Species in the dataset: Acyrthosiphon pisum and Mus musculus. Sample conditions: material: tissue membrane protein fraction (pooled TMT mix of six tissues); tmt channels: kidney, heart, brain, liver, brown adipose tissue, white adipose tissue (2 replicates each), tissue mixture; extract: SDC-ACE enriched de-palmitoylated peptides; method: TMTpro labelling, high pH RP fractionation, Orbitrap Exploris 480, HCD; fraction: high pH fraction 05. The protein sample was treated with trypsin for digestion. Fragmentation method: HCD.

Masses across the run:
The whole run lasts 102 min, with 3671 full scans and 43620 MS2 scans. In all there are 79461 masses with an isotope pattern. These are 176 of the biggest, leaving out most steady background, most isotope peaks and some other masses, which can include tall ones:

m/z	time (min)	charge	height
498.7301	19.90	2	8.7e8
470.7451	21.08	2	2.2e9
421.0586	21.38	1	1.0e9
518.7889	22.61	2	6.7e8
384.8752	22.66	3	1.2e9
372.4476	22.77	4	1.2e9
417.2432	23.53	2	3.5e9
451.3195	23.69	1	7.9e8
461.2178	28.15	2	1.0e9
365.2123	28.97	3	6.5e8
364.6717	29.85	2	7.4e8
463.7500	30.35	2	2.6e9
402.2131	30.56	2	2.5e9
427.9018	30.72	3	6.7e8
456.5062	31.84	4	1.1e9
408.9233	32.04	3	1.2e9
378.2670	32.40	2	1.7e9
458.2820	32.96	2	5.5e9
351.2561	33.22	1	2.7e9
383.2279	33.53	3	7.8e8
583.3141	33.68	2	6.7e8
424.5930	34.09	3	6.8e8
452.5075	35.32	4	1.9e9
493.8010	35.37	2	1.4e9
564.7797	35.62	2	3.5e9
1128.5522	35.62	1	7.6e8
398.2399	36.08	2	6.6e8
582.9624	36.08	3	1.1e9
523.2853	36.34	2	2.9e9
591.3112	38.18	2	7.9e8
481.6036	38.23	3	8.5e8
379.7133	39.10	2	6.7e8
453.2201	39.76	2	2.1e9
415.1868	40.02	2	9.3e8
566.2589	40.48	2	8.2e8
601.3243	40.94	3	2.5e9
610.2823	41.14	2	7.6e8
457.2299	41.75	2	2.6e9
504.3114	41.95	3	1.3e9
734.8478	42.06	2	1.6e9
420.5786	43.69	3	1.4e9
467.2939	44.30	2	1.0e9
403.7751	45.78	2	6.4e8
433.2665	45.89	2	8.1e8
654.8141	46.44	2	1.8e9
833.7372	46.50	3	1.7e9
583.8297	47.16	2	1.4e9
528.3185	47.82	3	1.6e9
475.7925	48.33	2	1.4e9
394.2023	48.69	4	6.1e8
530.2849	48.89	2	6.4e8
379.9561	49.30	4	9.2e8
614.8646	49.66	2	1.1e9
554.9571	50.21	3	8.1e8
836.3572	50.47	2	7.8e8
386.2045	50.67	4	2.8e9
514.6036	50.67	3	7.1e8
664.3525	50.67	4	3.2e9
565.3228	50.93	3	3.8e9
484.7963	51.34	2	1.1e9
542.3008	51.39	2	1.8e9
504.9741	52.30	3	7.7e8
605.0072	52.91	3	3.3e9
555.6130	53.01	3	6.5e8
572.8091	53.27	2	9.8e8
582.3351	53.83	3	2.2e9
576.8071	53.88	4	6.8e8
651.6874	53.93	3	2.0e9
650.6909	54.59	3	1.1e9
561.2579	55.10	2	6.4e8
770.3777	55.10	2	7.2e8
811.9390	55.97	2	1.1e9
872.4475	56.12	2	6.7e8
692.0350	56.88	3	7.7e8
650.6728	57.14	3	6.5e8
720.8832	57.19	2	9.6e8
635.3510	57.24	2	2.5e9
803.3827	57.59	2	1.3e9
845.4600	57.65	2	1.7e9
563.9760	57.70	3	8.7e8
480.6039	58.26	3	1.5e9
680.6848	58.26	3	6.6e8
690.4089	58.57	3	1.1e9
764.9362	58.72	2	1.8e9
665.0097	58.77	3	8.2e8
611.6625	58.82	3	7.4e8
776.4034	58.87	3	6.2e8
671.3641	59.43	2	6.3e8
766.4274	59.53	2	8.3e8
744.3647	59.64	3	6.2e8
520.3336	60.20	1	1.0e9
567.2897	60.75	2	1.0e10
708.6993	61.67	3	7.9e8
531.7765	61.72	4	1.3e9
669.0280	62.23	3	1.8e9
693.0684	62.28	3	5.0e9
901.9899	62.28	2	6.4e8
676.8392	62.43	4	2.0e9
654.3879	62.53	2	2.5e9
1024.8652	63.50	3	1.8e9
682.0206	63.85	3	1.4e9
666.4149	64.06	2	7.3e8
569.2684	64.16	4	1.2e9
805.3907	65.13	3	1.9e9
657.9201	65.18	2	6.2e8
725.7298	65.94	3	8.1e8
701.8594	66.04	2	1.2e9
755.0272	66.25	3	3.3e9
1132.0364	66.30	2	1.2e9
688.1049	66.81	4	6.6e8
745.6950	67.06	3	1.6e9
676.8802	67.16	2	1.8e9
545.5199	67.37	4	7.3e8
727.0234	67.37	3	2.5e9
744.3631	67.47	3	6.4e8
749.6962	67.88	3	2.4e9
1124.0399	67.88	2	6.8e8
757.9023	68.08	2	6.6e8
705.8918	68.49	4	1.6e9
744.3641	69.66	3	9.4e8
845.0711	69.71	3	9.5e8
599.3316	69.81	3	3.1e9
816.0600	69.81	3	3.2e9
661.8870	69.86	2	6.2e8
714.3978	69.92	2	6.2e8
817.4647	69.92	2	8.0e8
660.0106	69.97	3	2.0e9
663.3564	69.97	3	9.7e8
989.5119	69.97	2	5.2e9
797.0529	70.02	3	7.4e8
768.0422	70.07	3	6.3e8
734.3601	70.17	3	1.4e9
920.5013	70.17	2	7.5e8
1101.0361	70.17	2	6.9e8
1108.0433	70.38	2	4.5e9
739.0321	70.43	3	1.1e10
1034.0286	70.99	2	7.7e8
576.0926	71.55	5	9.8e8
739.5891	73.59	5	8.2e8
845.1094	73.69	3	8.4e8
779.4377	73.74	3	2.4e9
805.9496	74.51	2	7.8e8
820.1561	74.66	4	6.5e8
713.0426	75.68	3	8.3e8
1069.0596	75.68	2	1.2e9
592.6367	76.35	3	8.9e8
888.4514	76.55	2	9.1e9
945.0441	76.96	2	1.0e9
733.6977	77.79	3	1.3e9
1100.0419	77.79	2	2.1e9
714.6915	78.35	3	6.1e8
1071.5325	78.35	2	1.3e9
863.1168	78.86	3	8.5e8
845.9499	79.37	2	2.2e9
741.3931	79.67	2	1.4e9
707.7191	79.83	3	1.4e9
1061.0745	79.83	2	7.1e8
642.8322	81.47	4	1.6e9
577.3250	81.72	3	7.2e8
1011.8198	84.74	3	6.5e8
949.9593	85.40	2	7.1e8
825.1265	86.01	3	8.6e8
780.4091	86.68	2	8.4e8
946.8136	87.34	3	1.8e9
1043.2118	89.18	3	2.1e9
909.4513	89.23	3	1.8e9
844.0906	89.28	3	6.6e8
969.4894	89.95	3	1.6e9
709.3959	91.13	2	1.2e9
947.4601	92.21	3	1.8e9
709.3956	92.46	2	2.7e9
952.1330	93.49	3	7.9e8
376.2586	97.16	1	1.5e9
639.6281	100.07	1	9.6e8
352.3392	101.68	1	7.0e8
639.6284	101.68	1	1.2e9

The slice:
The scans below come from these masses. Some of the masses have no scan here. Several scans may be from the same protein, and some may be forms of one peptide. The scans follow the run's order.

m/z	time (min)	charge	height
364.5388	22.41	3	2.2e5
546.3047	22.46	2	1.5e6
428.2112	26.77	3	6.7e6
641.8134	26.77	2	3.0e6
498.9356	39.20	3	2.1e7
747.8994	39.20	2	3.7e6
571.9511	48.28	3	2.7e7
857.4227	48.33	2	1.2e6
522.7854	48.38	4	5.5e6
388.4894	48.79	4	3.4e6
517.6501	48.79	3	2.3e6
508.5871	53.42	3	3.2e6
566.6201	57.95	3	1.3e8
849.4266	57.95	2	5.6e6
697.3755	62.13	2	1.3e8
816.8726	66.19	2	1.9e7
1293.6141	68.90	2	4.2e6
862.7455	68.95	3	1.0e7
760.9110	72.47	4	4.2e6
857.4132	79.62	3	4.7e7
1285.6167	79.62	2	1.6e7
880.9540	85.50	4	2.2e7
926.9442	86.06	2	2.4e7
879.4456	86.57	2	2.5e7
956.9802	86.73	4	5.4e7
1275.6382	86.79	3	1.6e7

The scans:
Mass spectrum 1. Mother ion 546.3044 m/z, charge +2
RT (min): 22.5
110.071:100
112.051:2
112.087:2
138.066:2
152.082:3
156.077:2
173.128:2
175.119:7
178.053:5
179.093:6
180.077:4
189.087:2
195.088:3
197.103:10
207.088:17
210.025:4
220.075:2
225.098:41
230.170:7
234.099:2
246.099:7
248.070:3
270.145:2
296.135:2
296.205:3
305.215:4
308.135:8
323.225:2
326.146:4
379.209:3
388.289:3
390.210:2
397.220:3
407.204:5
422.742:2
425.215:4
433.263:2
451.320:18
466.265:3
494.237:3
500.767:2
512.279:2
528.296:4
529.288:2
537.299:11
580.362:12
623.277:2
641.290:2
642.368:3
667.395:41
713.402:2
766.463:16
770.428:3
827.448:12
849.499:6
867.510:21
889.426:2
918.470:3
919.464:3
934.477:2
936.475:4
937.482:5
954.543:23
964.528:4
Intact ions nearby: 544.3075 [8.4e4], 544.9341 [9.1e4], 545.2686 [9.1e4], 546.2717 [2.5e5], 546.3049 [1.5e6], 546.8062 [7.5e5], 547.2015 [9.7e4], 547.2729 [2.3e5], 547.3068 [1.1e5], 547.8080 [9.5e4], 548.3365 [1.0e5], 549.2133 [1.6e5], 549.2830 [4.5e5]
Fragment matches:
ion	m/z
immonium H	110.07
ST internal	189.09
a2	197.10
b2-H2O	207.09
b2	225.10
whole tag	305.22
b3-H2O	308.14
b3	326.15
a4	397.22
b4-H2O	407.20
b4	425.22
y1	451.32
b5-H2O	494.24
parent-H2O++	537.30
y2	580.36
b6-H2O	623.28
b6	641.29
y3	667.40
y4	766.46
y5-H2O	849.50
y5	867.51
y6	954.54
Possible identities:
- HSTVSEK[TMTpro] (99%)
From: Supervillin (Svil, Q8K4L3)

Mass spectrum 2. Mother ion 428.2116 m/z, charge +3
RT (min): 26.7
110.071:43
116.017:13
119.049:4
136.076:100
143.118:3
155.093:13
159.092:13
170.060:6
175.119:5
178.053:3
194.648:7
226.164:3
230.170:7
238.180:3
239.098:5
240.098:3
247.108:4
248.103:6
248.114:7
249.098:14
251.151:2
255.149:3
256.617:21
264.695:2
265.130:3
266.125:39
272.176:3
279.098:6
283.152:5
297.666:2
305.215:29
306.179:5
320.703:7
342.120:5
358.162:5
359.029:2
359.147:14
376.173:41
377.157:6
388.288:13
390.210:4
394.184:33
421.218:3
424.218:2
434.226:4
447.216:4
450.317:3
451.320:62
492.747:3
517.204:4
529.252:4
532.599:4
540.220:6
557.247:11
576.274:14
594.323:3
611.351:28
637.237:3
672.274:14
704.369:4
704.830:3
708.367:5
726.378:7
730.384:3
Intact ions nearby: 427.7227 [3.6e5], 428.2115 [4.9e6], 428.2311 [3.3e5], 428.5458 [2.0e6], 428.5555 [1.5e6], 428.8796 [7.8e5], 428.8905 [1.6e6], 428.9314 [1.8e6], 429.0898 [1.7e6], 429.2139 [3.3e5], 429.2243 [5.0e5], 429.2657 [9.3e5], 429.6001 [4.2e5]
Fragment matches:
ion	m/z
immonium H	110.07
immonium Y	136.08
y1++	226.16
b2-H2O	248.11
b2-NH3	249.10
b2	266.13
YD internal	279.10
y2-NH3++	297.67
whole tag	305.22
y2++	306.18
b3-H2O	376.17
b3-NH3	377.16
b3	394.18
y1	451.32
a4	529.25
b4-NH3	540.22
b4	557.25
y2-NH3	594.32
y2	611.35
b5	672.27
y3-H2O	708.37
y3	726.38
Possible identities:
- HQQYDC[Carbamidomethyl]K[TMTpro] (95%)
From: Active breakpoint cluster region-related protein (Abr, Q5SSL4)

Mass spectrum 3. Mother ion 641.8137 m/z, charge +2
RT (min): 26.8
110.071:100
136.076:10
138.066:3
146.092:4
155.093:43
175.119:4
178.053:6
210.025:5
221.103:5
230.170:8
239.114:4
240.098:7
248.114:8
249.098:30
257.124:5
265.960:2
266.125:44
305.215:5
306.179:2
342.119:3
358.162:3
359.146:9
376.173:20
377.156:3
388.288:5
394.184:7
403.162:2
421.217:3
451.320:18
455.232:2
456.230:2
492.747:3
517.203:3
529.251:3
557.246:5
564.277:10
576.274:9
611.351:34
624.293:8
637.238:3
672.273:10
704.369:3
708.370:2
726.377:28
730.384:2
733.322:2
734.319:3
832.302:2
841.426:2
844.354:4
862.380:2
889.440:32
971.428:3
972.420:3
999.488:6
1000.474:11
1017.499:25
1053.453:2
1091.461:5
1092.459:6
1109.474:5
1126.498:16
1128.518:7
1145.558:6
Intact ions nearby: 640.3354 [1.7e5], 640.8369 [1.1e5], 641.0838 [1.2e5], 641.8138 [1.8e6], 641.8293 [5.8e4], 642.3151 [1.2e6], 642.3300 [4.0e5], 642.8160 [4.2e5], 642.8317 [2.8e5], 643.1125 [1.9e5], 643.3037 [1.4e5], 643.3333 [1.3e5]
The same neutral mass as scan 2, in a different charge state and at about the same time. The peaks in common include that scan's b2, b3, b4, b5, y1, y2 and y3.
Fragment matches:
ion	m/z
immonium H	110.07
immonium Y	136.08
b2-H2O	248.11
b2-NH3	249.10
QQ internal	257.12
b2	266.13
whole tag	305.22
b3-H2O	376.17
b3-NH3	377.16
b3	394.18
y1	451.32
a4	529.25
b4	557.25
y6-H2O++	564.28
y2	611.35
b5	672.27
y3-H2O	708.37
y3	726.38
b6	832.30
y4	889.44
y5-H2O	999.49
y5-NH3	1000.47
y5	1017.50
y6	1145.56
Possible identities:
- HQQYDC[Carbamidomethyl]K[TMTpro] (99%)
From: Active breakpoint cluster region-related protein (Abr, Q5SSL4)

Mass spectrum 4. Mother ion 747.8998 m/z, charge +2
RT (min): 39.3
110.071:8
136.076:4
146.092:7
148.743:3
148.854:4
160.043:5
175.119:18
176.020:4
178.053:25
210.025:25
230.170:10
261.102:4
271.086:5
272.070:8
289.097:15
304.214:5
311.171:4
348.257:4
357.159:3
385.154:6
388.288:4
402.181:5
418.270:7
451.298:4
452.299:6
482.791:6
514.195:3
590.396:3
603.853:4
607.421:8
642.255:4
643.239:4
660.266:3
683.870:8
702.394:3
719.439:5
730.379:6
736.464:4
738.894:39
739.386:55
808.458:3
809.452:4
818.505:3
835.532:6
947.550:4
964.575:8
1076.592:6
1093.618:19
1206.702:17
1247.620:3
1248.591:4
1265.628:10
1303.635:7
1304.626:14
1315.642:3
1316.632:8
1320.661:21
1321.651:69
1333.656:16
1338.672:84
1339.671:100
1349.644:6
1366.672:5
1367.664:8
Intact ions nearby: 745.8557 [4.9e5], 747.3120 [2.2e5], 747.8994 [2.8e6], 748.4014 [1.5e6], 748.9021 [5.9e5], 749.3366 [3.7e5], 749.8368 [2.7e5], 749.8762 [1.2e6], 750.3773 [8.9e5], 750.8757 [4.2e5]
Fragment matches:
ion	m/z
y1	175.12
a2	261.10
b2-H2O	271.09
b2-NH3	272.07
b2	289.10
b3-NH3	385.15
b3	402.18
y4++	418.27
y5++	482.79
b4-NH3	514.20
y2-NH3	590.40
y7++	603.85
y2	607.42
b5-H2O	642.26
b5-NH3	643.24
b5	660.27
y8++	683.87
y3-NH3	719.44
y3	736.46
parent-H2O++	738.89
parent-NH3++	739.39
y4-NH3	818.51
y4	835.53
y5-NH3	947.55
y5	964.58
y6-NH3	1076.59
y6	1093.62
y7	1206.70
Possible identities:
- QC[Carbamidomethyl]IEEVEK[TMTpro]R (99%)
From: Active breakpoint cluster region-related protein (Abr, Q5SSL4)

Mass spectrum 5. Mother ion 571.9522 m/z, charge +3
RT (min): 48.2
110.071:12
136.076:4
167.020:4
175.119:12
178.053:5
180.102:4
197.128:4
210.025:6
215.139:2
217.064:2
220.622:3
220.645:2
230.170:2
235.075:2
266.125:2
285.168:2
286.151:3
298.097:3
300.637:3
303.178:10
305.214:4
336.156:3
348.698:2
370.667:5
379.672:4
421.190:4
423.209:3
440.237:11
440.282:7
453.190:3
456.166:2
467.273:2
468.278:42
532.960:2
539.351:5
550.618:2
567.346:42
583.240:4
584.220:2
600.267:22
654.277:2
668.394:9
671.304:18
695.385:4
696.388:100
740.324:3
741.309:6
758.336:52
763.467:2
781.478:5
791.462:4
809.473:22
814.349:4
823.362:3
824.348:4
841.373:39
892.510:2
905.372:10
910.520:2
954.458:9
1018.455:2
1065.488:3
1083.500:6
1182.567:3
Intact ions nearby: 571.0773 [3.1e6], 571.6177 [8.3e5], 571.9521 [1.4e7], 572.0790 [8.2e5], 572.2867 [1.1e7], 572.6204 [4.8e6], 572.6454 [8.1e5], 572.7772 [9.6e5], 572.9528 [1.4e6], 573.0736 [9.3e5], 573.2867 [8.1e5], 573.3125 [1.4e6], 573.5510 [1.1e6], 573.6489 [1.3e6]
Fragment matches:
ion	m/z
immonium H	110.07
immonium Y	136.08
y1	175.12
M[Oxidation]S-H2O internal	217.06
y3++	220.62
M[Oxidation]S internal	235.08
HQ internal	266.13
y2-H2O	285.17
y2-NH3	286.15
C[Carbamidomethyl]H internal	298.10
y4++	300.64
y2	303.18
whole tag	305.21
y5++	336.16
y6-H2O++	370.67
y6++	379.67
y7-CH4SO++	421.19
y3-NH3	423.21
y3	440.24
a1	440.28
y7++	453.19
SAC[Carbamidomethyl]H internal	456.17
b1	468.28
a2	539.35
parent-CH4SO+++	550.62
b2	567.35
y4-NH3	583.24
y4	600.27
y5-NH3	654.28
a3	668.39
y5	671.30
b3	696.39
y6-H2O	740.32
y6-NH3	741.31
y6	758.34
a4	781.48
b4-H2O	791.46
b4	809.47
y7-CH4SO	841.37
b5-CH4SO	892.51
y7	905.37
y8-CH4SO	954.46
y8	1018.46
y9-CH4SO	1083.50
y10-CH4SO	1182.57
Possible identities:
- [TMTpro]-YVEIM[Oxidation]SAC[Carbamidomethyl]HQR (99%)
From: Uncharacterized aarF domain-containing protein kinase 5 (Adck5, Q80V03)

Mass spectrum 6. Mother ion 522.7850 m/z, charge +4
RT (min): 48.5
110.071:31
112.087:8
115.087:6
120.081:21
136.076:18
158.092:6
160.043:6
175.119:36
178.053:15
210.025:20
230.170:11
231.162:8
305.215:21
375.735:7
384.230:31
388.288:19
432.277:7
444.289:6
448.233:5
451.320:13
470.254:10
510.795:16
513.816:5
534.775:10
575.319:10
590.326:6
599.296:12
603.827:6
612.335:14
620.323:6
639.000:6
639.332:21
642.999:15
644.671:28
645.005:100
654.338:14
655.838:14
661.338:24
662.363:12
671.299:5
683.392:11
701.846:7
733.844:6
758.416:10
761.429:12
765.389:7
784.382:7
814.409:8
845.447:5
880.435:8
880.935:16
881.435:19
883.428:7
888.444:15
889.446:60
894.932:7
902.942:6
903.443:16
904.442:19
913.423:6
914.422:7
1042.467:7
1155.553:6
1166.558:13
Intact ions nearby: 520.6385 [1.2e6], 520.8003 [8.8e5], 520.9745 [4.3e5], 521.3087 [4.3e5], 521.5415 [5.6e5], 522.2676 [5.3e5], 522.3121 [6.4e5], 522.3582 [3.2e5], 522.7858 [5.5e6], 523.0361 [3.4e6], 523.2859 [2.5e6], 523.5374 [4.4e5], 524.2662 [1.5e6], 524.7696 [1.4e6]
Fragment matches:
ion	m/z
immonium R-NH3	112.09
y1-NH3	158.09
y1	175.12
b1++	231.16
whole tag	305.22
y3++	384.23
y5++	470.25
b6++	510.80
y6++	534.78
b7++	575.32
y7++	599.30
b8++	603.83
y8++	655.84
b9++	661.34
b3-NH3	662.36
b4-NH3	761.43
GDC[Carbamidomethyl]K[TMTpro] internal	765.39
y11++	814.41
Possible identities:
- [TMTpro]-RMSVIEEGDC[Carbamidomethyl]K[TMTpro]R (99%)
From: Glycogen phosphorylase, brain form (Pygb, Q8CI94)

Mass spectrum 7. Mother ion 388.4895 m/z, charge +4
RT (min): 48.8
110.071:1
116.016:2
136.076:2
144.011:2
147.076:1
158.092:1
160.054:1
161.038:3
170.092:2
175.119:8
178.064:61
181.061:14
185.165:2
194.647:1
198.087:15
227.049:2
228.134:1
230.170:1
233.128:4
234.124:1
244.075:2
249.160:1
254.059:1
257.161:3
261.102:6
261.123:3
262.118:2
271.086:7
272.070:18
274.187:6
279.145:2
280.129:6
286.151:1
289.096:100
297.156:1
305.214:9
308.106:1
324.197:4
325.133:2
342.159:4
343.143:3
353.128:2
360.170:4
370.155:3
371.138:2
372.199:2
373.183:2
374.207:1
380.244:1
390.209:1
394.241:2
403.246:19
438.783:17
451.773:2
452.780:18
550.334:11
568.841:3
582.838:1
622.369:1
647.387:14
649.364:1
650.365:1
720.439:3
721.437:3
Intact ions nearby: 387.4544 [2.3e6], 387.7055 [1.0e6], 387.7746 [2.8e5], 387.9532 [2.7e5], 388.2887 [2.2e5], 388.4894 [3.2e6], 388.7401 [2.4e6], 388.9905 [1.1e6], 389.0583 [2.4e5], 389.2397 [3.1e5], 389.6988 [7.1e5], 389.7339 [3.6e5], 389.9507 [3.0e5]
Fragment matches:
ion	m/z
immonium Y	136.08
y1-NH3	158.09
y1	175.12
y2-NH3	257.16
y2	274.19
b2	286.15
whole tag	305.21
y5++	324.20
b3	373.18
PYI internal	374.21
b4-H2O++	394.24
b4++	403.25
b5++	452.78
y4	550.33
b7++	582.84
y5	647.39
Possible identities:
- ERSK[TMTpro]VPYIVR (99%)
From: Active breakpoint cluster region-related protein (Abr, Q5SSL4) (or a close relative)

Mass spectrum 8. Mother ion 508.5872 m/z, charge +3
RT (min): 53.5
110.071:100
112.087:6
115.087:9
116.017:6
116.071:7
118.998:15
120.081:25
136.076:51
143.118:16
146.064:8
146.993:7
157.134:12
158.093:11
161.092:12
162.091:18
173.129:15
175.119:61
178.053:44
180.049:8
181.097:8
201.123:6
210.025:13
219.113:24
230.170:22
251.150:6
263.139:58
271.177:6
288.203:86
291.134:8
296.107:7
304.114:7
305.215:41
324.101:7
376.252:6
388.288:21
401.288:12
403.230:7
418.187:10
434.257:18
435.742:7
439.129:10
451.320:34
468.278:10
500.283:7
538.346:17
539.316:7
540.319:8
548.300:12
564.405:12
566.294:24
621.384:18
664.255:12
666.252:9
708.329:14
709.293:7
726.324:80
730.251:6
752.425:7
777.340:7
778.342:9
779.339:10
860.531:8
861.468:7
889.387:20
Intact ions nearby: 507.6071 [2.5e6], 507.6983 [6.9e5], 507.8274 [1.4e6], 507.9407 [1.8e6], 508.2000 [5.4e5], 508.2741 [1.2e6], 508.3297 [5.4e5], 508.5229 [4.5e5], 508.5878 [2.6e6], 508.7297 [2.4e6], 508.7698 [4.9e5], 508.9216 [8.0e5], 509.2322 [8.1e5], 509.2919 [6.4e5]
Fragment matches:
ion	m/z
immonium H	110.07
immonium R-NH3	112.09
y1-NH3	158.09
y1	175.12
y2-NH3	271.18
y2	288.20
whole tag	305.22
y3	401.29
b1	434.26
y4	538.35
b2	548.30
y5-CH4SO	621.38
b3	708.33
y6-CH4SO	752.43
Possible identities:
- [TMTpro]-ENC[Carbamidomethyl]MM[Oxidation]HLLR (60%)
- [TMTpro]-ENC[Carbamidomethyl]M[Oxidation]MHLLR (40%)
The peaks do not settle the modification site.
From: Active breakpoint cluster region-related protein (Abr, Q5SSL4)

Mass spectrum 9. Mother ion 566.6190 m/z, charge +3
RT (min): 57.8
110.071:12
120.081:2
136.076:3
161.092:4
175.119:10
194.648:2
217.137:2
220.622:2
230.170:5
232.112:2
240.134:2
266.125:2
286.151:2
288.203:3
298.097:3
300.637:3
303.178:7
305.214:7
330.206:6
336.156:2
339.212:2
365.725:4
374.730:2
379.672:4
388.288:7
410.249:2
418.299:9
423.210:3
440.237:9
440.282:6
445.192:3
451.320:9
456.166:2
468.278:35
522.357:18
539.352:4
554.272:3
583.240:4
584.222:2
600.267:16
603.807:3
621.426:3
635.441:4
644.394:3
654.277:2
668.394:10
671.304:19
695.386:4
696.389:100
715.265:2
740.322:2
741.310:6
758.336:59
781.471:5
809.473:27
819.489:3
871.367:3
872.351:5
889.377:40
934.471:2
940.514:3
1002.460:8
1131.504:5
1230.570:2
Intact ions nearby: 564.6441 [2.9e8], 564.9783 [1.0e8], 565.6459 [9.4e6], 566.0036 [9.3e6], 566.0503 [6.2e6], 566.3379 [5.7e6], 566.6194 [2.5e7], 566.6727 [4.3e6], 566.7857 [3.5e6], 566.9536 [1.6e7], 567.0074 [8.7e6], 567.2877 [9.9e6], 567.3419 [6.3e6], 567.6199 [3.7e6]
Compared with scan 5, the neutral mass is about 16.00 Da lighter. The peaks in common include that scan's y3, y3++, y4, y4++, y5, y5++, y6 and y6++. Shifted by that mass, divided by the ion's charge: scan 5's y7 to 889.38, y7++ to 445.19, y8 to 1002.46.
Fragment matches:
ion	m/z
immonium H	110.07
immonium Y	136.08
y1	175.12
y3++	220.62
HQ internal	266.13
y2-NH3	286.15
C[Carbamidomethyl]H internal	298.10
y4++	300.64
y2	303.18
whole tag	305.21
y5++	336.16
y6++	379.67
y3-NH3	423.21
y3	440.24
a1	440.28
y7++	445.19
SAC[Carbamidomethyl]H internal	456.17
b1	468.28
a2	539.35
y4-NH3	583.24
y4	600.27
y5-NH3	654.28
a3	668.39
y5	671.30
b3	696.39
y6-H2O	740.32
y6-NH3	741.31
y6	758.34
b4	809.47
y7-H2O	871.37
y7-NH3	872.35
y7	889.38
b5	940.51
y8	1002.46
y9	1131.50
y10	1230.57
Possible identities:
- [TMTpro]-YVEIMSAC[Carbamidomethyl]HQR (99%)
From: Uncharacterized aarF domain-containing protein kinase 5 (Adck5, Q80V03)

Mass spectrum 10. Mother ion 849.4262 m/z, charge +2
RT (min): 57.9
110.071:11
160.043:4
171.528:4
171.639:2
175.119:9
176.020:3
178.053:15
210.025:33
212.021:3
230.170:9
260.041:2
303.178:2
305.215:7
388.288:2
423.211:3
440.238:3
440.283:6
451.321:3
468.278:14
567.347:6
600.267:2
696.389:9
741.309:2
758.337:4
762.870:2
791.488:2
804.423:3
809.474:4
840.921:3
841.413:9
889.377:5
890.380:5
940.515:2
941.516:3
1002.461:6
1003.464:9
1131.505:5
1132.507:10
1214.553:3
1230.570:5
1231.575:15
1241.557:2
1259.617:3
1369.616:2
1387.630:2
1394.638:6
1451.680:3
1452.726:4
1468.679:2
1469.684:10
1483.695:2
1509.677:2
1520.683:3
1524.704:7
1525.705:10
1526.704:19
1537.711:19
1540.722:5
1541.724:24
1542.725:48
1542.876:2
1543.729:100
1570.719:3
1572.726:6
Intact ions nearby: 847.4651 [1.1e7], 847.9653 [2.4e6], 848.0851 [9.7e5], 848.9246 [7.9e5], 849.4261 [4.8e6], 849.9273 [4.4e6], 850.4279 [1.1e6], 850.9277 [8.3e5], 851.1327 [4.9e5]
Same neutral mass as scan 9, in a different charge state and at about the same time. Recurring here: that scan's y2, y3, y4, y6, y7, y8, y9 and y10.
Fragment matches:
ion	m/z
immonium H	110.07
y1	175.12
y2	303.18
whole tag	305.22
y3-NH3	423.21
y3	440.24
a1	440.28
b1	468.28
b2	567.35
y4	600.27
b3	696.39
y6-NH3	741.31
y6	758.34
b4	809.47
y7	889.38
b5	940.52
b5 isotope	941.52
y8	1002.46
y9	1131.51
y10	1230.57
Possible identities:
- [TMTpro]-YVEIMSAC[Carbamidomethyl]HQR (99%)
From: Uncharacterized aarF domain-containing protein kinase 5 (Adck5, Q80V03)

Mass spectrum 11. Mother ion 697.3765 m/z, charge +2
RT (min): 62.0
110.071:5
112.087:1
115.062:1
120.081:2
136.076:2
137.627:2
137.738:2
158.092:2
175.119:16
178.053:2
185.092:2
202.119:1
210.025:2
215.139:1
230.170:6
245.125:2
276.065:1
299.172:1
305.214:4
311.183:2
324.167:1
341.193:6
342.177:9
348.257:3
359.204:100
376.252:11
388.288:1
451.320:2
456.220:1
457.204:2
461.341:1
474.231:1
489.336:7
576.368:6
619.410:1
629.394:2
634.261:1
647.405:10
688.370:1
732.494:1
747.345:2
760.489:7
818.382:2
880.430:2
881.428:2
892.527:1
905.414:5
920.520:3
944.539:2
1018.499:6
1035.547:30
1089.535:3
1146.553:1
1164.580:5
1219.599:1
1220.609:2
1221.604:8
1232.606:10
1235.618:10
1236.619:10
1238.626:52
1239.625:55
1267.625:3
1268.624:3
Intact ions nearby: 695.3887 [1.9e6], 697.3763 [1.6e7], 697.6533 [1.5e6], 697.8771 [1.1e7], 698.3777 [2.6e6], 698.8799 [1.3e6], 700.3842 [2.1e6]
Fragment matches:
ion	m/z
immonium R-NH3	112.09
y1-NH3	158.09
y1	175.12
PS internal	185.09
y2-NH3	245.13
C[Carbamidomethyl]D internal	276.07
whole tag	305.21
y3-H2O	341.19
y3-NH3	342.18
a1	348.26
y3	359.20
b1	376.25
y4-H2O	456.22
y4-NH3	457.20
a2	461.34
y4	474.23
b2	489.34
b3	576.37
a4	619.41
b4-H2O	629.39
y5	634.26
b4	647.41
parent-H2O++	688.37
a5	732.49
y6	747.35
b5	760.49
y7	818.38
a6	892.53
y8	905.41
b6	920.52
y9	1018.50
b7	1035.55
Possible identities:
- [TMTpro]-ALSALC[Carbamidomethyl]DPSR (99%)
From: Lysosomal dipeptide transporter MFSD1 (Mfsd1, Q9DC37)

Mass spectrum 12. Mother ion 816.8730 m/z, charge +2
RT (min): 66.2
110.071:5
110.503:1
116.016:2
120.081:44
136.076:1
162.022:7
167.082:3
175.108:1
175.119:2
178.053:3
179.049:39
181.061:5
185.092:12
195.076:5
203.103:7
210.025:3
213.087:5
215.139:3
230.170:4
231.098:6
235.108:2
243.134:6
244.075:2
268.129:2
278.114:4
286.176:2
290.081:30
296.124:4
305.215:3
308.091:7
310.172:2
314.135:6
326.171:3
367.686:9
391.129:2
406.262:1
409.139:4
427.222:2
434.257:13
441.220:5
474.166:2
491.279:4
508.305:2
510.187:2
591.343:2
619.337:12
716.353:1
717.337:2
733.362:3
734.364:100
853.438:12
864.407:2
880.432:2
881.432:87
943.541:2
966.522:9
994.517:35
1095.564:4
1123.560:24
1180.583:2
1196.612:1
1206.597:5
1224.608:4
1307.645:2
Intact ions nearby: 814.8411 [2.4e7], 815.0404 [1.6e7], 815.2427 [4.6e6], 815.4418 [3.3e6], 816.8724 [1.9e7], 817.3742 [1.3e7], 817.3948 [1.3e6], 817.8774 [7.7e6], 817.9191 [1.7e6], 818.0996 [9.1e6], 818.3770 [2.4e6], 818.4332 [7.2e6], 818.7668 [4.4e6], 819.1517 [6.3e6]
Fragment matches:
ion	m/z
immonium F	120.08
TT-CO internal	175.11
y1	179.05
TT-H2O internal	185.09
TT internal	203.10
ET-H2O internal	213.09
LE-CO internal	215.14
ET internal	231.10
LE internal	243.13
y2-H2O	290.08
whole tag	305.22
y2	308.09
y3-H2O	391.13
a1	406.26
y3	409.14
b1	434.26
b2	491.28
y4	510.19
a3	591.34
b3	619.34
b4-H2O	716.35
b4-NH3	717.34
b4	734.36
a5	853.44
b5-NH3	864.41
b5	881.43
a6	966.52
b6	994.52
a7	1095.56
b7	1123.56
a8	1196.61
b8-H2O	1206.60
b8	1224.61
b9-H2O	1307.65
Possible identities:
- [TMTpro]-EGQDFLETTEC[Carbamidomethyl] (99%)
From: Solute carrier family 22 member 22 (Slc22a22, Q8R0S9)

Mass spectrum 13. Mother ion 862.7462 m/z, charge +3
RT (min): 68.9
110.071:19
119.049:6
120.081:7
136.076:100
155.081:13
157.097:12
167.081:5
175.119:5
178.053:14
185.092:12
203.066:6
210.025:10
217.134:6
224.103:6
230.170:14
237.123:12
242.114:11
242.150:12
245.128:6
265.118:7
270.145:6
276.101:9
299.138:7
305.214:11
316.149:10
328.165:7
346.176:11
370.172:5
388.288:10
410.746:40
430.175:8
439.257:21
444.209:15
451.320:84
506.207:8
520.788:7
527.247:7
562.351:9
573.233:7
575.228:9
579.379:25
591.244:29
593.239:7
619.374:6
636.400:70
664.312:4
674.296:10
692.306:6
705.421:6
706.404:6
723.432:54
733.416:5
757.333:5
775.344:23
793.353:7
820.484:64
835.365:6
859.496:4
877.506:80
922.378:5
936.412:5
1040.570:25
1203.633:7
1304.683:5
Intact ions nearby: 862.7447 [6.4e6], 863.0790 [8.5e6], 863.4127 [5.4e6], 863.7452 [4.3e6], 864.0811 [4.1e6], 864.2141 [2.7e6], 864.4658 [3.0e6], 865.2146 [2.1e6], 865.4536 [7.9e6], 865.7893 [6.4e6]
Fragment matches:
ion	m/z
immonium F	120.08
immonium Y	136.08
GP internal	155.08
PS-CO internal	157.10
PS-H2O internal	167.08
PS internal	185.09
b2	203.07
PF-CO internal	217.13
GPS-H2O internal	224.10
TY-CO internal	237.12
GPS internal	242.11
IQ internal	242.15
PF internal	245.13
TY internal	265.12
QM[Oxidation] internal	276.10
whole tag	305.21
b3	316.15
PFT-H2O internal	328.17
PFT internal	346.18
PSGQ internal	370.17
y5++	410.75
y6++	439.26
b4	444.21
y1	451.32
PFTC[Carbamidomethyl] internal	506.21
y7++	520.79
b5-CH4SO	527.25
y2-NH3	562.35
b5-H2O	573.23
y2	579.38
b5	591.24
PFTC[Carbamidomethyl]S internal	593.24
y3-NH3	619.37
y3	636.40
PFTC[Carbamidomethyl]SV internal	692.31
y4-H2O	705.42
y4-NH3	706.40
y4	723.43
y5	820.48
b7	835.37
y6-H2O	859.50
y6	877.51
b8	936.41
y7	1040.57
y8	1203.63
y9	1304.68
Possible identities:
- SDIQM[Oxidation]PFTC[Carbamidomethyl]SVTYYGPSGQK[TMTpro] (99%)
From: CD166 antigen (Alcam, Q61490)

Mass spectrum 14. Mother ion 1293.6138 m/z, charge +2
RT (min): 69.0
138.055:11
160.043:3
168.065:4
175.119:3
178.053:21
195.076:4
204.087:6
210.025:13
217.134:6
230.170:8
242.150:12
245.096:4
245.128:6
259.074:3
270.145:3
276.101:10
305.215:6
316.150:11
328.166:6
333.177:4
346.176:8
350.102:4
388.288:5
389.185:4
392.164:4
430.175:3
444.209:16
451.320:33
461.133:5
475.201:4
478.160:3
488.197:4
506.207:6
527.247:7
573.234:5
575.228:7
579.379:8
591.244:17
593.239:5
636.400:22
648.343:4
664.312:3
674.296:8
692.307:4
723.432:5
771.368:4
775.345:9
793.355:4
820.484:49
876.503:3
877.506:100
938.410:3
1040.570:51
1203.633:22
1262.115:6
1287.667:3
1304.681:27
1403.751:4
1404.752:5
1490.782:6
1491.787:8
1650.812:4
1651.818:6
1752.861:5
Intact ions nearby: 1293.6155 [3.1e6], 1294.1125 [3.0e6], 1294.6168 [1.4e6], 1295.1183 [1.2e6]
The same neutral mass as scan 13, in a different charge state and at about the same time. The peaks in common include that scan's y2, y3, y4, y5, y6, y7, y8 and y9.
Fragment matches:
ion	m/z
PF-CO internal	217.13
IQ internal	242.15
M[Oxidation]P internal	245.10
PF internal	245.13
QM[Oxidation] internal	276.10
whole tag	305.22
b3	316.15
PFT-H2O internal	328.17
PFT internal	346.18
IQM[Oxidation] internal	389.19
M[Oxidation]PF internal	392.16
b4	444.21
y1	451.32
PFTC[Carbamidomethyl] internal	506.21
b5-CH4SO	527.25
b5-H2O	573.23
y2	579.38
b5	591.24
PFTC[Carbamidomethyl]S internal	593.24
y3	636.40
PFTC[Carbamidomethyl]SV internal	692.31
y4	723.43
b7-CH4SO	771.37
y5	820.48
y6	877.51
y7	1040.57
y8	1203.63
y9	1304.68
y10	1403.75
y10 isotope	1404.75
y11	1490.78
y11 isotope	1491.79
y12	1650.81
y12 isotope	1651.82
Possible identities:
- SDIQM[Oxidation]PFTC[Carbamidomethyl]SVTYYGPSGQK[TMTpro] (99%)
From: CD166 antigen (Alcam, Q61490)

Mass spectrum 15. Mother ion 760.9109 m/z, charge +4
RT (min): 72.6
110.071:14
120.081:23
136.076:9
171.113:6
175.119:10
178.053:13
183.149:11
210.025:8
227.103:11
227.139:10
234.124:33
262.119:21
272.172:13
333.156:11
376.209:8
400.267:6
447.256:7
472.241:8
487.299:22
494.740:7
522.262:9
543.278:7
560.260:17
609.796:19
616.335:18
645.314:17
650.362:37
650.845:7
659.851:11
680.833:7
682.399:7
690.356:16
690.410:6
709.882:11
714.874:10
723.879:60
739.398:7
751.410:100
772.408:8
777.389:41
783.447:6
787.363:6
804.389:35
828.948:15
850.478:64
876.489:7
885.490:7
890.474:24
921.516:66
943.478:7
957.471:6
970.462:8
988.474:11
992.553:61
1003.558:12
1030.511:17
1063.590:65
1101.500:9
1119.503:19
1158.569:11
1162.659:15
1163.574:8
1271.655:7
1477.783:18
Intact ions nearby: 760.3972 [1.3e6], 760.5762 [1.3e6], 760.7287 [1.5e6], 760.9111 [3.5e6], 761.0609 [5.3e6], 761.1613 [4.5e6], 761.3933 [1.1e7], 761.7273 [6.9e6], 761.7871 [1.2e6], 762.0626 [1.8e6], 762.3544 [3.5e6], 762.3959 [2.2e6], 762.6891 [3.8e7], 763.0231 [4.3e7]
Fragment matches:
ion	m/z
immonium H	110.07
y1	175.12
y8++	472.24
b8++	616.34
b9-H2O++	650.85
b9++	659.85
y6	682.40
b10-H2O++	714.87
b10++	723.88
b11++	772.41
y7	783.45
b12++	828.95
b13-H2O++	876.49
b13++	885.49
y8	943.48
y9	1030.51
y10	1158.57
y11	1271.66
Possible identities:
- [TMTpro]-RLEGIENDSQPILLQSC[Carbamidomethyl]TGLVTHR (99%)
From: Supervillin (Svil, Q8K4L3)

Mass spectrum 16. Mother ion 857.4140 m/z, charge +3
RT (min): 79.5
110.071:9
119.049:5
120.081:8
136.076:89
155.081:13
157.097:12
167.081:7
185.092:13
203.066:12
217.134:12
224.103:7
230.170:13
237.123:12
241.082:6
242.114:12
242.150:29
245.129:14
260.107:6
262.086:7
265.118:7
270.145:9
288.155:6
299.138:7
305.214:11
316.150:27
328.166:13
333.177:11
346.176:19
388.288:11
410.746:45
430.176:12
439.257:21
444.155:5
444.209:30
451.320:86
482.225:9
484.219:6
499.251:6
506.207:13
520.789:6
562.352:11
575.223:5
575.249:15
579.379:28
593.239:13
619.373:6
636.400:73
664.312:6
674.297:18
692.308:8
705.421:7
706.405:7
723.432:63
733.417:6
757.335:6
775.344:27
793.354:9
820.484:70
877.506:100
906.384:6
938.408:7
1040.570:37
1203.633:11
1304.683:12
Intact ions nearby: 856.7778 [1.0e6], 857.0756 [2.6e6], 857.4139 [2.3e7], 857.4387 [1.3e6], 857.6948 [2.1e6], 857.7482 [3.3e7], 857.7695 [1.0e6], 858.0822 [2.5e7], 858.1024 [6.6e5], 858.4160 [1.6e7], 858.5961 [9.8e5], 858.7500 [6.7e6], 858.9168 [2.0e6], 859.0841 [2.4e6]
Relative to scan 14, this peptide measures about 15.99 Da lighter. Shared peaks include scan 14's y2, y3, y4, y5, y6, y7, y8 and y9. Shifted by that mass: scan 14's b5 to 575.25.
Fragment matches:
ion	m/z
immonium F	120.08
immonium Y	136.08
GP internal	155.08
PS-CO internal	157.10
PS-H2O internal	167.08
PS internal	185.09
b2	203.07
PF-CO internal	217.13
GPS-H2O internal	224.10
TY-CO internal	237.12
GPS internal	242.11
IQ internal	242.15
PF internal	245.13
QM internal	260.11
TC[Carbamidomethyl] internal	262.09
TY internal	265.12
a3	288.16
whole tag	305.21
b3	316.15
PFT-H2O internal	328.17
PFT internal	346.18
y5++	410.75
y6++	439.26
b4	444.21
y1	451.32
PFTC[Carbamidomethyl] internal	506.21
y7++	520.79
y2-NH3	562.35
b5	575.25
y2	579.38
PFTC[Carbamidomethyl]S internal	593.24
y3-NH3	619.37
y3	636.40
PFTC[Carbamidomethyl]SV internal	692.31
y4-H2O	705.42
y4-NH3	706.41
y4	723.43
y5	820.48
y6	877.51
y7	1040.57
y8	1203.63
y9	1304.68
Possible identities:
- SDIQMPFTC[Carbamidomethyl]SVTYYGPSGQK[TMTpro] (99%)
From: CD166 antigen (Alcam, Q61490)

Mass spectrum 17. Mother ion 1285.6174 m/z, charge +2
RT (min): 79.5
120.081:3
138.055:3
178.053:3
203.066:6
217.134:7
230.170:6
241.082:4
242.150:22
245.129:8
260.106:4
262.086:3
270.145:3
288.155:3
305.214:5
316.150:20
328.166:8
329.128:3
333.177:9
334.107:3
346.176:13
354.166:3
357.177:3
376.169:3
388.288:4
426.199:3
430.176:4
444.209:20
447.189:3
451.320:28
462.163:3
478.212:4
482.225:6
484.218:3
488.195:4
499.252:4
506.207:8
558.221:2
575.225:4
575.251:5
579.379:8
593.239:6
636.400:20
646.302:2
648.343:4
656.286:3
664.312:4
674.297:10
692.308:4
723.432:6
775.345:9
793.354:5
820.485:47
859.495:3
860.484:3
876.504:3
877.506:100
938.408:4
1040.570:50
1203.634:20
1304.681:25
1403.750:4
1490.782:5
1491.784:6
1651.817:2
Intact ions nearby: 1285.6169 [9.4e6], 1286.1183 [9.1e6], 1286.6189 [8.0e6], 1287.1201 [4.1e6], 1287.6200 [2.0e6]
Same neutral mass as scan 16, at another charge and at about the same time. Shared peaks include that scan's y2, y3, y4, y5, y6, y7, y8 and y9.
Fragment matches:
ion	m/z
immonium F	120.08
b2	203.07
PF-CO internal	217.13
IQ internal	242.15
PF internal	245.13
QM internal	260.11
TC[Carbamidomethyl] internal	262.09
a3	288.16
whole tag	305.21
b3	316.15
PFT-H2O internal	328.17
PFT internal	346.18
DIQ internal	357.18
MPF internal	376.17
b4-H2O	426.20
b4	444.21
y1	451.32
PFTC[Carbamidomethyl] internal	506.21
b5-NH3	558.22
b5	575.25
y2	579.38
PFTC[Carbamidomethyl]S internal	593.24
y3	636.40
PFTC[Carbamidomethyl]SV internal	692.31
y4	723.43
y5	820.49
y6-H2O	859.50
y6-NH3	860.48
y6	877.51
y7	1040.57
y8	1203.63
y9	1304.68
y10	1403.75
y11	1490.78
y11 isotope	1491.78
Possible identities:
- SDIQMPFTC[Carbamidomethyl]SVTYYGPSGQK[TMTpro] (99%)
From: CD166 antigen (Alcam, Q61490)

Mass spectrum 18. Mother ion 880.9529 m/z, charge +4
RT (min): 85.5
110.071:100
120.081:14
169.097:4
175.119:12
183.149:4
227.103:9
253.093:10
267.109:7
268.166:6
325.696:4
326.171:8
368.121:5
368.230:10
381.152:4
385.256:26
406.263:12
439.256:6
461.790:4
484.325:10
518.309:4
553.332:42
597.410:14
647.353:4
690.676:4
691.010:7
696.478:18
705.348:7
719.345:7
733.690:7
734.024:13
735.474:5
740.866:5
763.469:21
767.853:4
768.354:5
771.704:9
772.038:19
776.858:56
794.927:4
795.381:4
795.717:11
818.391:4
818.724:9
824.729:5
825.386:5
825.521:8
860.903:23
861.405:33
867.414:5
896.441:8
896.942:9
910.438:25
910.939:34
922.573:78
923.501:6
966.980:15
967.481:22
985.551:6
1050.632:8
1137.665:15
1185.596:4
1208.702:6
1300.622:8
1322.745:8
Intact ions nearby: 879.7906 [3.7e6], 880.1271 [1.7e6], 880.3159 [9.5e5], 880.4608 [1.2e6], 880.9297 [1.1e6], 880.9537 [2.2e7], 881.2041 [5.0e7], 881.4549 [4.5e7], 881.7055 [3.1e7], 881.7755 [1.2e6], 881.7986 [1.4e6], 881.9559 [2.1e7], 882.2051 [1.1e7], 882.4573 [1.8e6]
Fragment matches:
ion	m/z
immonium H	110.07
immonium F	120.08
PA internal	169.10
y1	175.12
PE internal	227.10
DH internal	253.09
HE internal	267.11
PAV internal	268.17
PEV internal	326.17
DDH internal	368.12
y3-NH3	368.23
HEN internal	381.15
y3	385.26
b1	406.26
PEVL internal	439.26
y8++	461.79
y4	484.33
PAVIH internal	518.31
b2	553.33
y5	597.41
PAVIHE internal	647.35
b15+++	690.68
b15+++ isotope	691.01
y6	696.48
b9++	719.35
b16+++	733.69
b16+++ isotope	734.02
a4	735.47
b4	763.47
b10-H2O++	767.85
b10-H2O++ isotope	768.35
b17+++	771.70
b17+++ isotope	772.04
b10++	776.86
y14++	794.93
b18+++	795.38
b18+++ isotope	795.72
b11++	825.39
y7	825.52
b12++	860.90
b12++ isotope	861.41
b13++	910.44
b13++ isotope	910.94
y8	922.57
b5	923.50
b14++	966.98
b14++ isotope	967.48
y9	1050.63
y10	1137.67
b7	1185.60
y11	1208.70
b8	1300.62
y12	1322.75
Possible identities:
- [TMTpro]-TFPLC[Carbamidomethyl]FDDHDPAVIHENASQPEVLVPIR (99%)
From: SWI/SNF-related matrix-associated actin-dependent regulator of chromatin subfamily B member 1 (Smarcb1, Q9Z0H3)

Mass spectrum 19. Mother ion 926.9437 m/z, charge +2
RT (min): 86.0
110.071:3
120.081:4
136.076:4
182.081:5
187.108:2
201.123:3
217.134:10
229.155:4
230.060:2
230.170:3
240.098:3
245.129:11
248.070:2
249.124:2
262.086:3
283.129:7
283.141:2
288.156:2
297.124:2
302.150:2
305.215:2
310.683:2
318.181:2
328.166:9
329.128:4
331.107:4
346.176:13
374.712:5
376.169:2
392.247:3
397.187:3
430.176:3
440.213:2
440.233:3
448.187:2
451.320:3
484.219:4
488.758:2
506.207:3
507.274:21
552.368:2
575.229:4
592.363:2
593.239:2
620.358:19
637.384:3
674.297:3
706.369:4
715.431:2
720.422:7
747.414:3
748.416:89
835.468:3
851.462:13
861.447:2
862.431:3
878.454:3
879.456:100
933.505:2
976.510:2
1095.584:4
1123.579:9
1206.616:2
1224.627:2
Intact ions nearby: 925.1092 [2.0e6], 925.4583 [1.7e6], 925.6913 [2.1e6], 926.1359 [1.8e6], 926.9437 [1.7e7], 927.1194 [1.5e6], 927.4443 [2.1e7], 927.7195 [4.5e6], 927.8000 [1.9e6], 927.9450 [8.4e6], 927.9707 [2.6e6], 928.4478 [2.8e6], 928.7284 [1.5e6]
Fragment matches:
ion	m/z
immonium F	120.08
immonium Y	136.08
y1	182.08
SV internal	187.11
VT internal	201.12
PF-CO internal	217.13
C[Carbamidomethyl]S-H2O internal	230.06
PF internal	245.13
C[Carbamidomethyl]S internal	248.07
FT internal	249.12
TC[Carbamidomethyl] internal	262.09
y2	283.13
SVT internal	288.16
whole tag	305.22
PFT-H2O internal	328.17
PFT internal	346.18
MPF internal	376.17
b1	392.25
TC[Carbamidomethyl]SV internal	448.19
PFTC[Carbamidomethyl] internal	506.21
b2	507.27
a3	592.36
PFTC[Carbamidomethyl]S internal	593.24
b3	620.36
a4	720.42
b4	748.42
a5	851.46
b5-H2O	861.45
b5-NH3	862.43
b5	879.46
b6	976.51
a7	1095.58
b7	1123.58
b8-H2O	1206.62
b8	1224.63
Possible identities:
- [TMTpro]-SDIQMPFTC[Carbamidomethyl]SVTY (99%)
From: CD166 antigen (Alcam, Q61490)

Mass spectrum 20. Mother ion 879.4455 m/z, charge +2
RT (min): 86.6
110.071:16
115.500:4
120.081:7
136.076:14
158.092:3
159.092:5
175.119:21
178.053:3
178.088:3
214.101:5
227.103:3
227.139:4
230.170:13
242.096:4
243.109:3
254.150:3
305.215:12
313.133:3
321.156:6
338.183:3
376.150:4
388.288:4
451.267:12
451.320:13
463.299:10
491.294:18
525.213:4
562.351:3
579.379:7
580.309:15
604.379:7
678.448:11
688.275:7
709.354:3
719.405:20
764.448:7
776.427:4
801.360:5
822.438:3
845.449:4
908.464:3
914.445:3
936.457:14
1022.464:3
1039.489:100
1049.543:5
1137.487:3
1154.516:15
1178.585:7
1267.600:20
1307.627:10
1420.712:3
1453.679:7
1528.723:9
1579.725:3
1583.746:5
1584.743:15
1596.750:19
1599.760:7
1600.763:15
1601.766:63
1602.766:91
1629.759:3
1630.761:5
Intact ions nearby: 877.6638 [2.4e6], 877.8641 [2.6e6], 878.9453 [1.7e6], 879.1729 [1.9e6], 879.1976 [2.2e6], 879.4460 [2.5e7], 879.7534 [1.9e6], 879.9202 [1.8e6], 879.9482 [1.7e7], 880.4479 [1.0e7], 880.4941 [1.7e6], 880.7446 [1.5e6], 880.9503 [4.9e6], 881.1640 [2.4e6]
Fragment matches:
ion	m/z
immonium Y	136.08
y1-NH3	158.09
immonium W	159.09
y1	175.12
whole tag	305.22
y2-NH3	321.16
y2	338.18
y3	451.27
a1	463.30
b1	491.29
y4	580.31
b2	604.38
y5	709.35
b3	719.41
b4	776.43
y6	822.44
a5	908.46
b5	936.46
y8-NH3	1022.46
y8	1039.49
b6	1049.54
y9-NH3	1137.49
y9	1154.52
b7	1178.59
y10	1267.60
b8	1307.63
b9	1420.71
Possible identities:
- [TMTpro]-WIDGC[Carbamidomethyl]LEELYR (99%)
From: Protein phosphatase 1 regulatory subunit 14A (Ppp1r14a, Q91VC7)

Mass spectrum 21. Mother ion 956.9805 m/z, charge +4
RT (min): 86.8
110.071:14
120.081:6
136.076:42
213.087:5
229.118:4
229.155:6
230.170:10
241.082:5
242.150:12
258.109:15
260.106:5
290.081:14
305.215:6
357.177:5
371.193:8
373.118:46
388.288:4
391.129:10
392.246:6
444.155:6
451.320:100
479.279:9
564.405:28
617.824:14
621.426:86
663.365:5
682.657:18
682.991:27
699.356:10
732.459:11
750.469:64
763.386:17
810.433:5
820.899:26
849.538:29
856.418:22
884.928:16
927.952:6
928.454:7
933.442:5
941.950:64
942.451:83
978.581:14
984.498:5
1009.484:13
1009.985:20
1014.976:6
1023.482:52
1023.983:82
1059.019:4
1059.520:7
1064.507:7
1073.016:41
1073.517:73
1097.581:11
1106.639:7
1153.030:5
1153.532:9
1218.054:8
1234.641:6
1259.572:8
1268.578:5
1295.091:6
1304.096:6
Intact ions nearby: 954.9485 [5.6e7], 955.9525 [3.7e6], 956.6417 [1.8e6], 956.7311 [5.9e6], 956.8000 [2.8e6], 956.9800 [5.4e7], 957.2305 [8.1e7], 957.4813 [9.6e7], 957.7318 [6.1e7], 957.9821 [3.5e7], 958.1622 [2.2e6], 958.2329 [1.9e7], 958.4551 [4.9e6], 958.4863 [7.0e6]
Fragment matches:
ion	m/z
immonium H	110.07
immonium F	120.08
immonium Y	136.08
EV internal	229.12
LQ internal	242.15
QE internal	258.11
VC[Carbamidomethyl] internal	260.11
C[Carbamidomethyl]E internal	290.08
whole tag	305.22
QEV internal	357.18
LQE internal	371.19
C[Carbamidomethyl]ET-H2O internal	373.12
C[Carbamidomethyl]ET internal	391.13
b1	392.25
y1	451.32
b2	479.28
y2	564.41
b9++	617.82
y3	621.43
b4	663.37
b10++	699.36
y4-H2O	732.46
y4	750.47
b11++	763.39
b5	810.43
b12++	820.90
y5	849.54
b13++	856.42
b14++	884.93
b15-NH3++	933.44
b15++	941.95
b15++ isotope	942.45
y6	978.58
b7	984.50
b16-NH3++	1014.98
b16++	1023.48
b16++ isotope	1023.98
b17-NH3++	1064.51
b17++	1073.02
b17++ isotope	1073.52
b8	1097.58
y7	1106.64
b18++	1153.03
b18++ isotope	1153.53
b9	1234.64
b20-NH3++	1259.57
b21-NH3++	1295.09
Possible identities:
- [TMTpro]-SSPSFSSLHYQDAGNYVC[Carbamidomethyl]ETALQEVEGLK[TMTpro] (99%)
From: CD166 antigen (Alcam, Q61490)

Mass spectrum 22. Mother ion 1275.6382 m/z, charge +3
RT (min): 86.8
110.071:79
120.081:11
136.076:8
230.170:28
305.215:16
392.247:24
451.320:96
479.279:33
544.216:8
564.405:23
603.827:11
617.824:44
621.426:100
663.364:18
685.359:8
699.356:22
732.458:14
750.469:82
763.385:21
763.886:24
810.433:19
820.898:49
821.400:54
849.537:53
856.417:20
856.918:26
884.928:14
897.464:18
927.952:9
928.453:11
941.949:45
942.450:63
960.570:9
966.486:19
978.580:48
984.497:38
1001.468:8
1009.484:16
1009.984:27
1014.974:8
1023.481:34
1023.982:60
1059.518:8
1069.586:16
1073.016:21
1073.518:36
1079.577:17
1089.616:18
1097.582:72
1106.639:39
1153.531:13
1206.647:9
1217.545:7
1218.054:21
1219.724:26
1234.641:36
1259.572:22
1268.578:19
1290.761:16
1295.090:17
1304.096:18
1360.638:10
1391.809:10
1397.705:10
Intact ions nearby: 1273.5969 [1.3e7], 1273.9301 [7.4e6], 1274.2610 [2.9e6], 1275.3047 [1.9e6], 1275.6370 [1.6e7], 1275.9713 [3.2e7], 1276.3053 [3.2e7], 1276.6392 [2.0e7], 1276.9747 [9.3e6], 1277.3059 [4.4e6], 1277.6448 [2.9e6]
The same neutral mass as scan 21, at another charge and at about the same time. The peaks in common include that scan's b17++, y1, y2, y3, y4, y5, y6 and y7.
Fragment matches:
ion	m/z
immonium H	110.07
immonium F	120.08
immonium Y	136.08
whole tag	305.22
b1	392.25
y1	451.32
b2	479.28
HYQD internal	544.22
y2	564.41
b9++	617.82
y3	621.43
b4	663.36
b10++	699.36
y4-H2O	732.46
y4	750.47
b11++	763.39
b11++ isotope	763.89
b5	810.43
b12++	820.90
b12++ isotope	821.40
y5	849.54
b13++	856.42
b13++ isotope	856.92
b14++	884.93
b6	897.46
b15++	941.95
b15++ isotope	942.45
y6-H2O	960.57
b7-H2O	966.49
y6	978.58
b7	984.50
b16-NH3++	1014.97
b16++	1023.48
b16++ isotope	1023.98
a8	1069.59
b17++	1073.02
b17++ isotope	1073.52
b8-H2O	1079.58
y7-NH3	1089.62
b8	1097.58
y7	1106.64
a9	1206.65
b19++	1217.55
b19++ isotope	1218.05
y8	1219.72
b9	1234.64
b20-NH3++	1259.57
y9	1290.76
b21-NH3++	1295.09
y10	1391.81
b10	1397.71
Possible identities:
- [TMTpro]-SSPSFSSLHYQDAGNYVC[Carbamidomethyl]ETALQEVEGLK[TMTpro] (99%)
From: CD166 antigen (Alcam, Q61490)

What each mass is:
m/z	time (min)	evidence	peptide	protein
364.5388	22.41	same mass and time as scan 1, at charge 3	HSTVSEK[TMTpro]	Svil
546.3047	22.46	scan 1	HSTVSEK[TMTpro]	Svil
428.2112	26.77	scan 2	HQQYDC[Carbamidomethyl]K[TMTpro]	Abr
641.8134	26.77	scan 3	HQQYDC[Carbamidomethyl]K[TMTpro]	Abr
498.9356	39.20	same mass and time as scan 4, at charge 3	QC[Carbamidomethyl]IEEVEK[TMTpro]R	Abr
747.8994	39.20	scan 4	QC[Carbamidomethyl]IEEVEK[TMTpro]R	Abr
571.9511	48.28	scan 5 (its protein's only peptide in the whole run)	[TMTpro]-YVEIM[Oxidation]SAC[Carbamidomethyl]HQR	Adck5 (rests on one peptide)
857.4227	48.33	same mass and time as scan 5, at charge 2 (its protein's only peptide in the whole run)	[TMTpro]-YVEIM[Oxidation]SAC[Carbamidomethyl]HQR	Adck5 (rests on one peptide)
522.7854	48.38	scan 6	[TMTpro]-RMSVIEEGDC[Carbamidomethyl]K[TMTpro]R	Pygb
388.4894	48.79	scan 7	ERSK[TMTpro]VPYIVR	Abr (or a close relative)
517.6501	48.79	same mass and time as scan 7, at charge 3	ERSK[TMTpro]VPYIVR	Abr (or a close relative)
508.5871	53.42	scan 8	[TMTpro]-ENC[Carbamidomethyl]MM[Oxidation]HLLR (site uncertain)	Abr
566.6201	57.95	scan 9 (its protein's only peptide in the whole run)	[TMTpro]-YVEIMSAC[Carbamidomethyl]HQR	Adck5 (rests on one peptide)
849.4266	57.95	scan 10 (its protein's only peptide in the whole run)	[TMTpro]-YVEIMSAC[Carbamidomethyl]HQR	Adck5 (rests on one peptide)
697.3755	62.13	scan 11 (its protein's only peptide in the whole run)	[TMTpro]-ALSALC[Carbamidomethyl]DPSR	Mfsd1 (rests on one peptide)
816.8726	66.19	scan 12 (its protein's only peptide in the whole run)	[TMTpro]-EGQDFLETTEC[Carbamidomethyl]	Slc22a22 (rests on one peptide)
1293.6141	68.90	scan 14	SDIQM[Oxidation]PFTC[Carbamidomethyl]SVTYYGPSGQK[TMTpro]	Alcam
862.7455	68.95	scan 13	SDIQM[Oxidation]PFTC[Carbamidomethyl]SVTYYGPSGQK[TMTpro]	Alcam
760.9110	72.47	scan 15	[TMTpro]-RLEGIENDSQPILLQSC[Carbamidomethyl]TGLVTHR	Svil
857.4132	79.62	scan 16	SDIQMPFTC[Carbamidomethyl]SVTYYGPSGQK[TMTpro]	Alcam
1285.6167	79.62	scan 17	SDIQMPFTC[Carbamidomethyl]SVTYYGPSGQK[TMTpro]	Alcam
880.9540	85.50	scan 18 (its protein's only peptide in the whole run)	[TMTpro]-TFPLC[Carbamidomethyl]FDDHDPAVIHENASQPEVLVPIR	Smarcb1 (rests on one peptide)
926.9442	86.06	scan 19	[TMTpro]-SDIQMPFTC[Carbamidomethyl]SVTY	Alcam
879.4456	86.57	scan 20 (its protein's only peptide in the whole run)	[TMTpro]-WIDGC[Carbamidomethyl]LEELYR	Ppp1r14a (rests on one peptide)
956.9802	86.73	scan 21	[TMTpro]-SSPSFSSLHYQDAGNYVC[Carbamidomethyl]ETALQEVEGLK[TMTpro]	Alcam
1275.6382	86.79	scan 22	[TMTpro]-SSPSFSSLHYQDAGNYVC[Carbamidomethyl]ETALQEVEGLK[TMTpro]	Alcam

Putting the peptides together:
- Scans 1 and 15: 2 peptides of Supervillin (Svil, Q8K4L3). These scans cover residues 10-33 and 1776-1782 of its 2170 residues.
- Scans 2, 3, 4, 7 and 8: 4 peptides of Active breakpoint cluster region-related protein (Abr, Q5SSL4). These scans cover residues 341-347, 656-674 and 754-762 of its 859 residues. 1 of the peptides could also come from a close relative.
- Scans 13, 14, 16, 17, 19, 21 and 22: 3 peptides of CD166 antigen (Alcam, Q61490). These scans cover residues 212-231 and 375-403 of its 583 residues.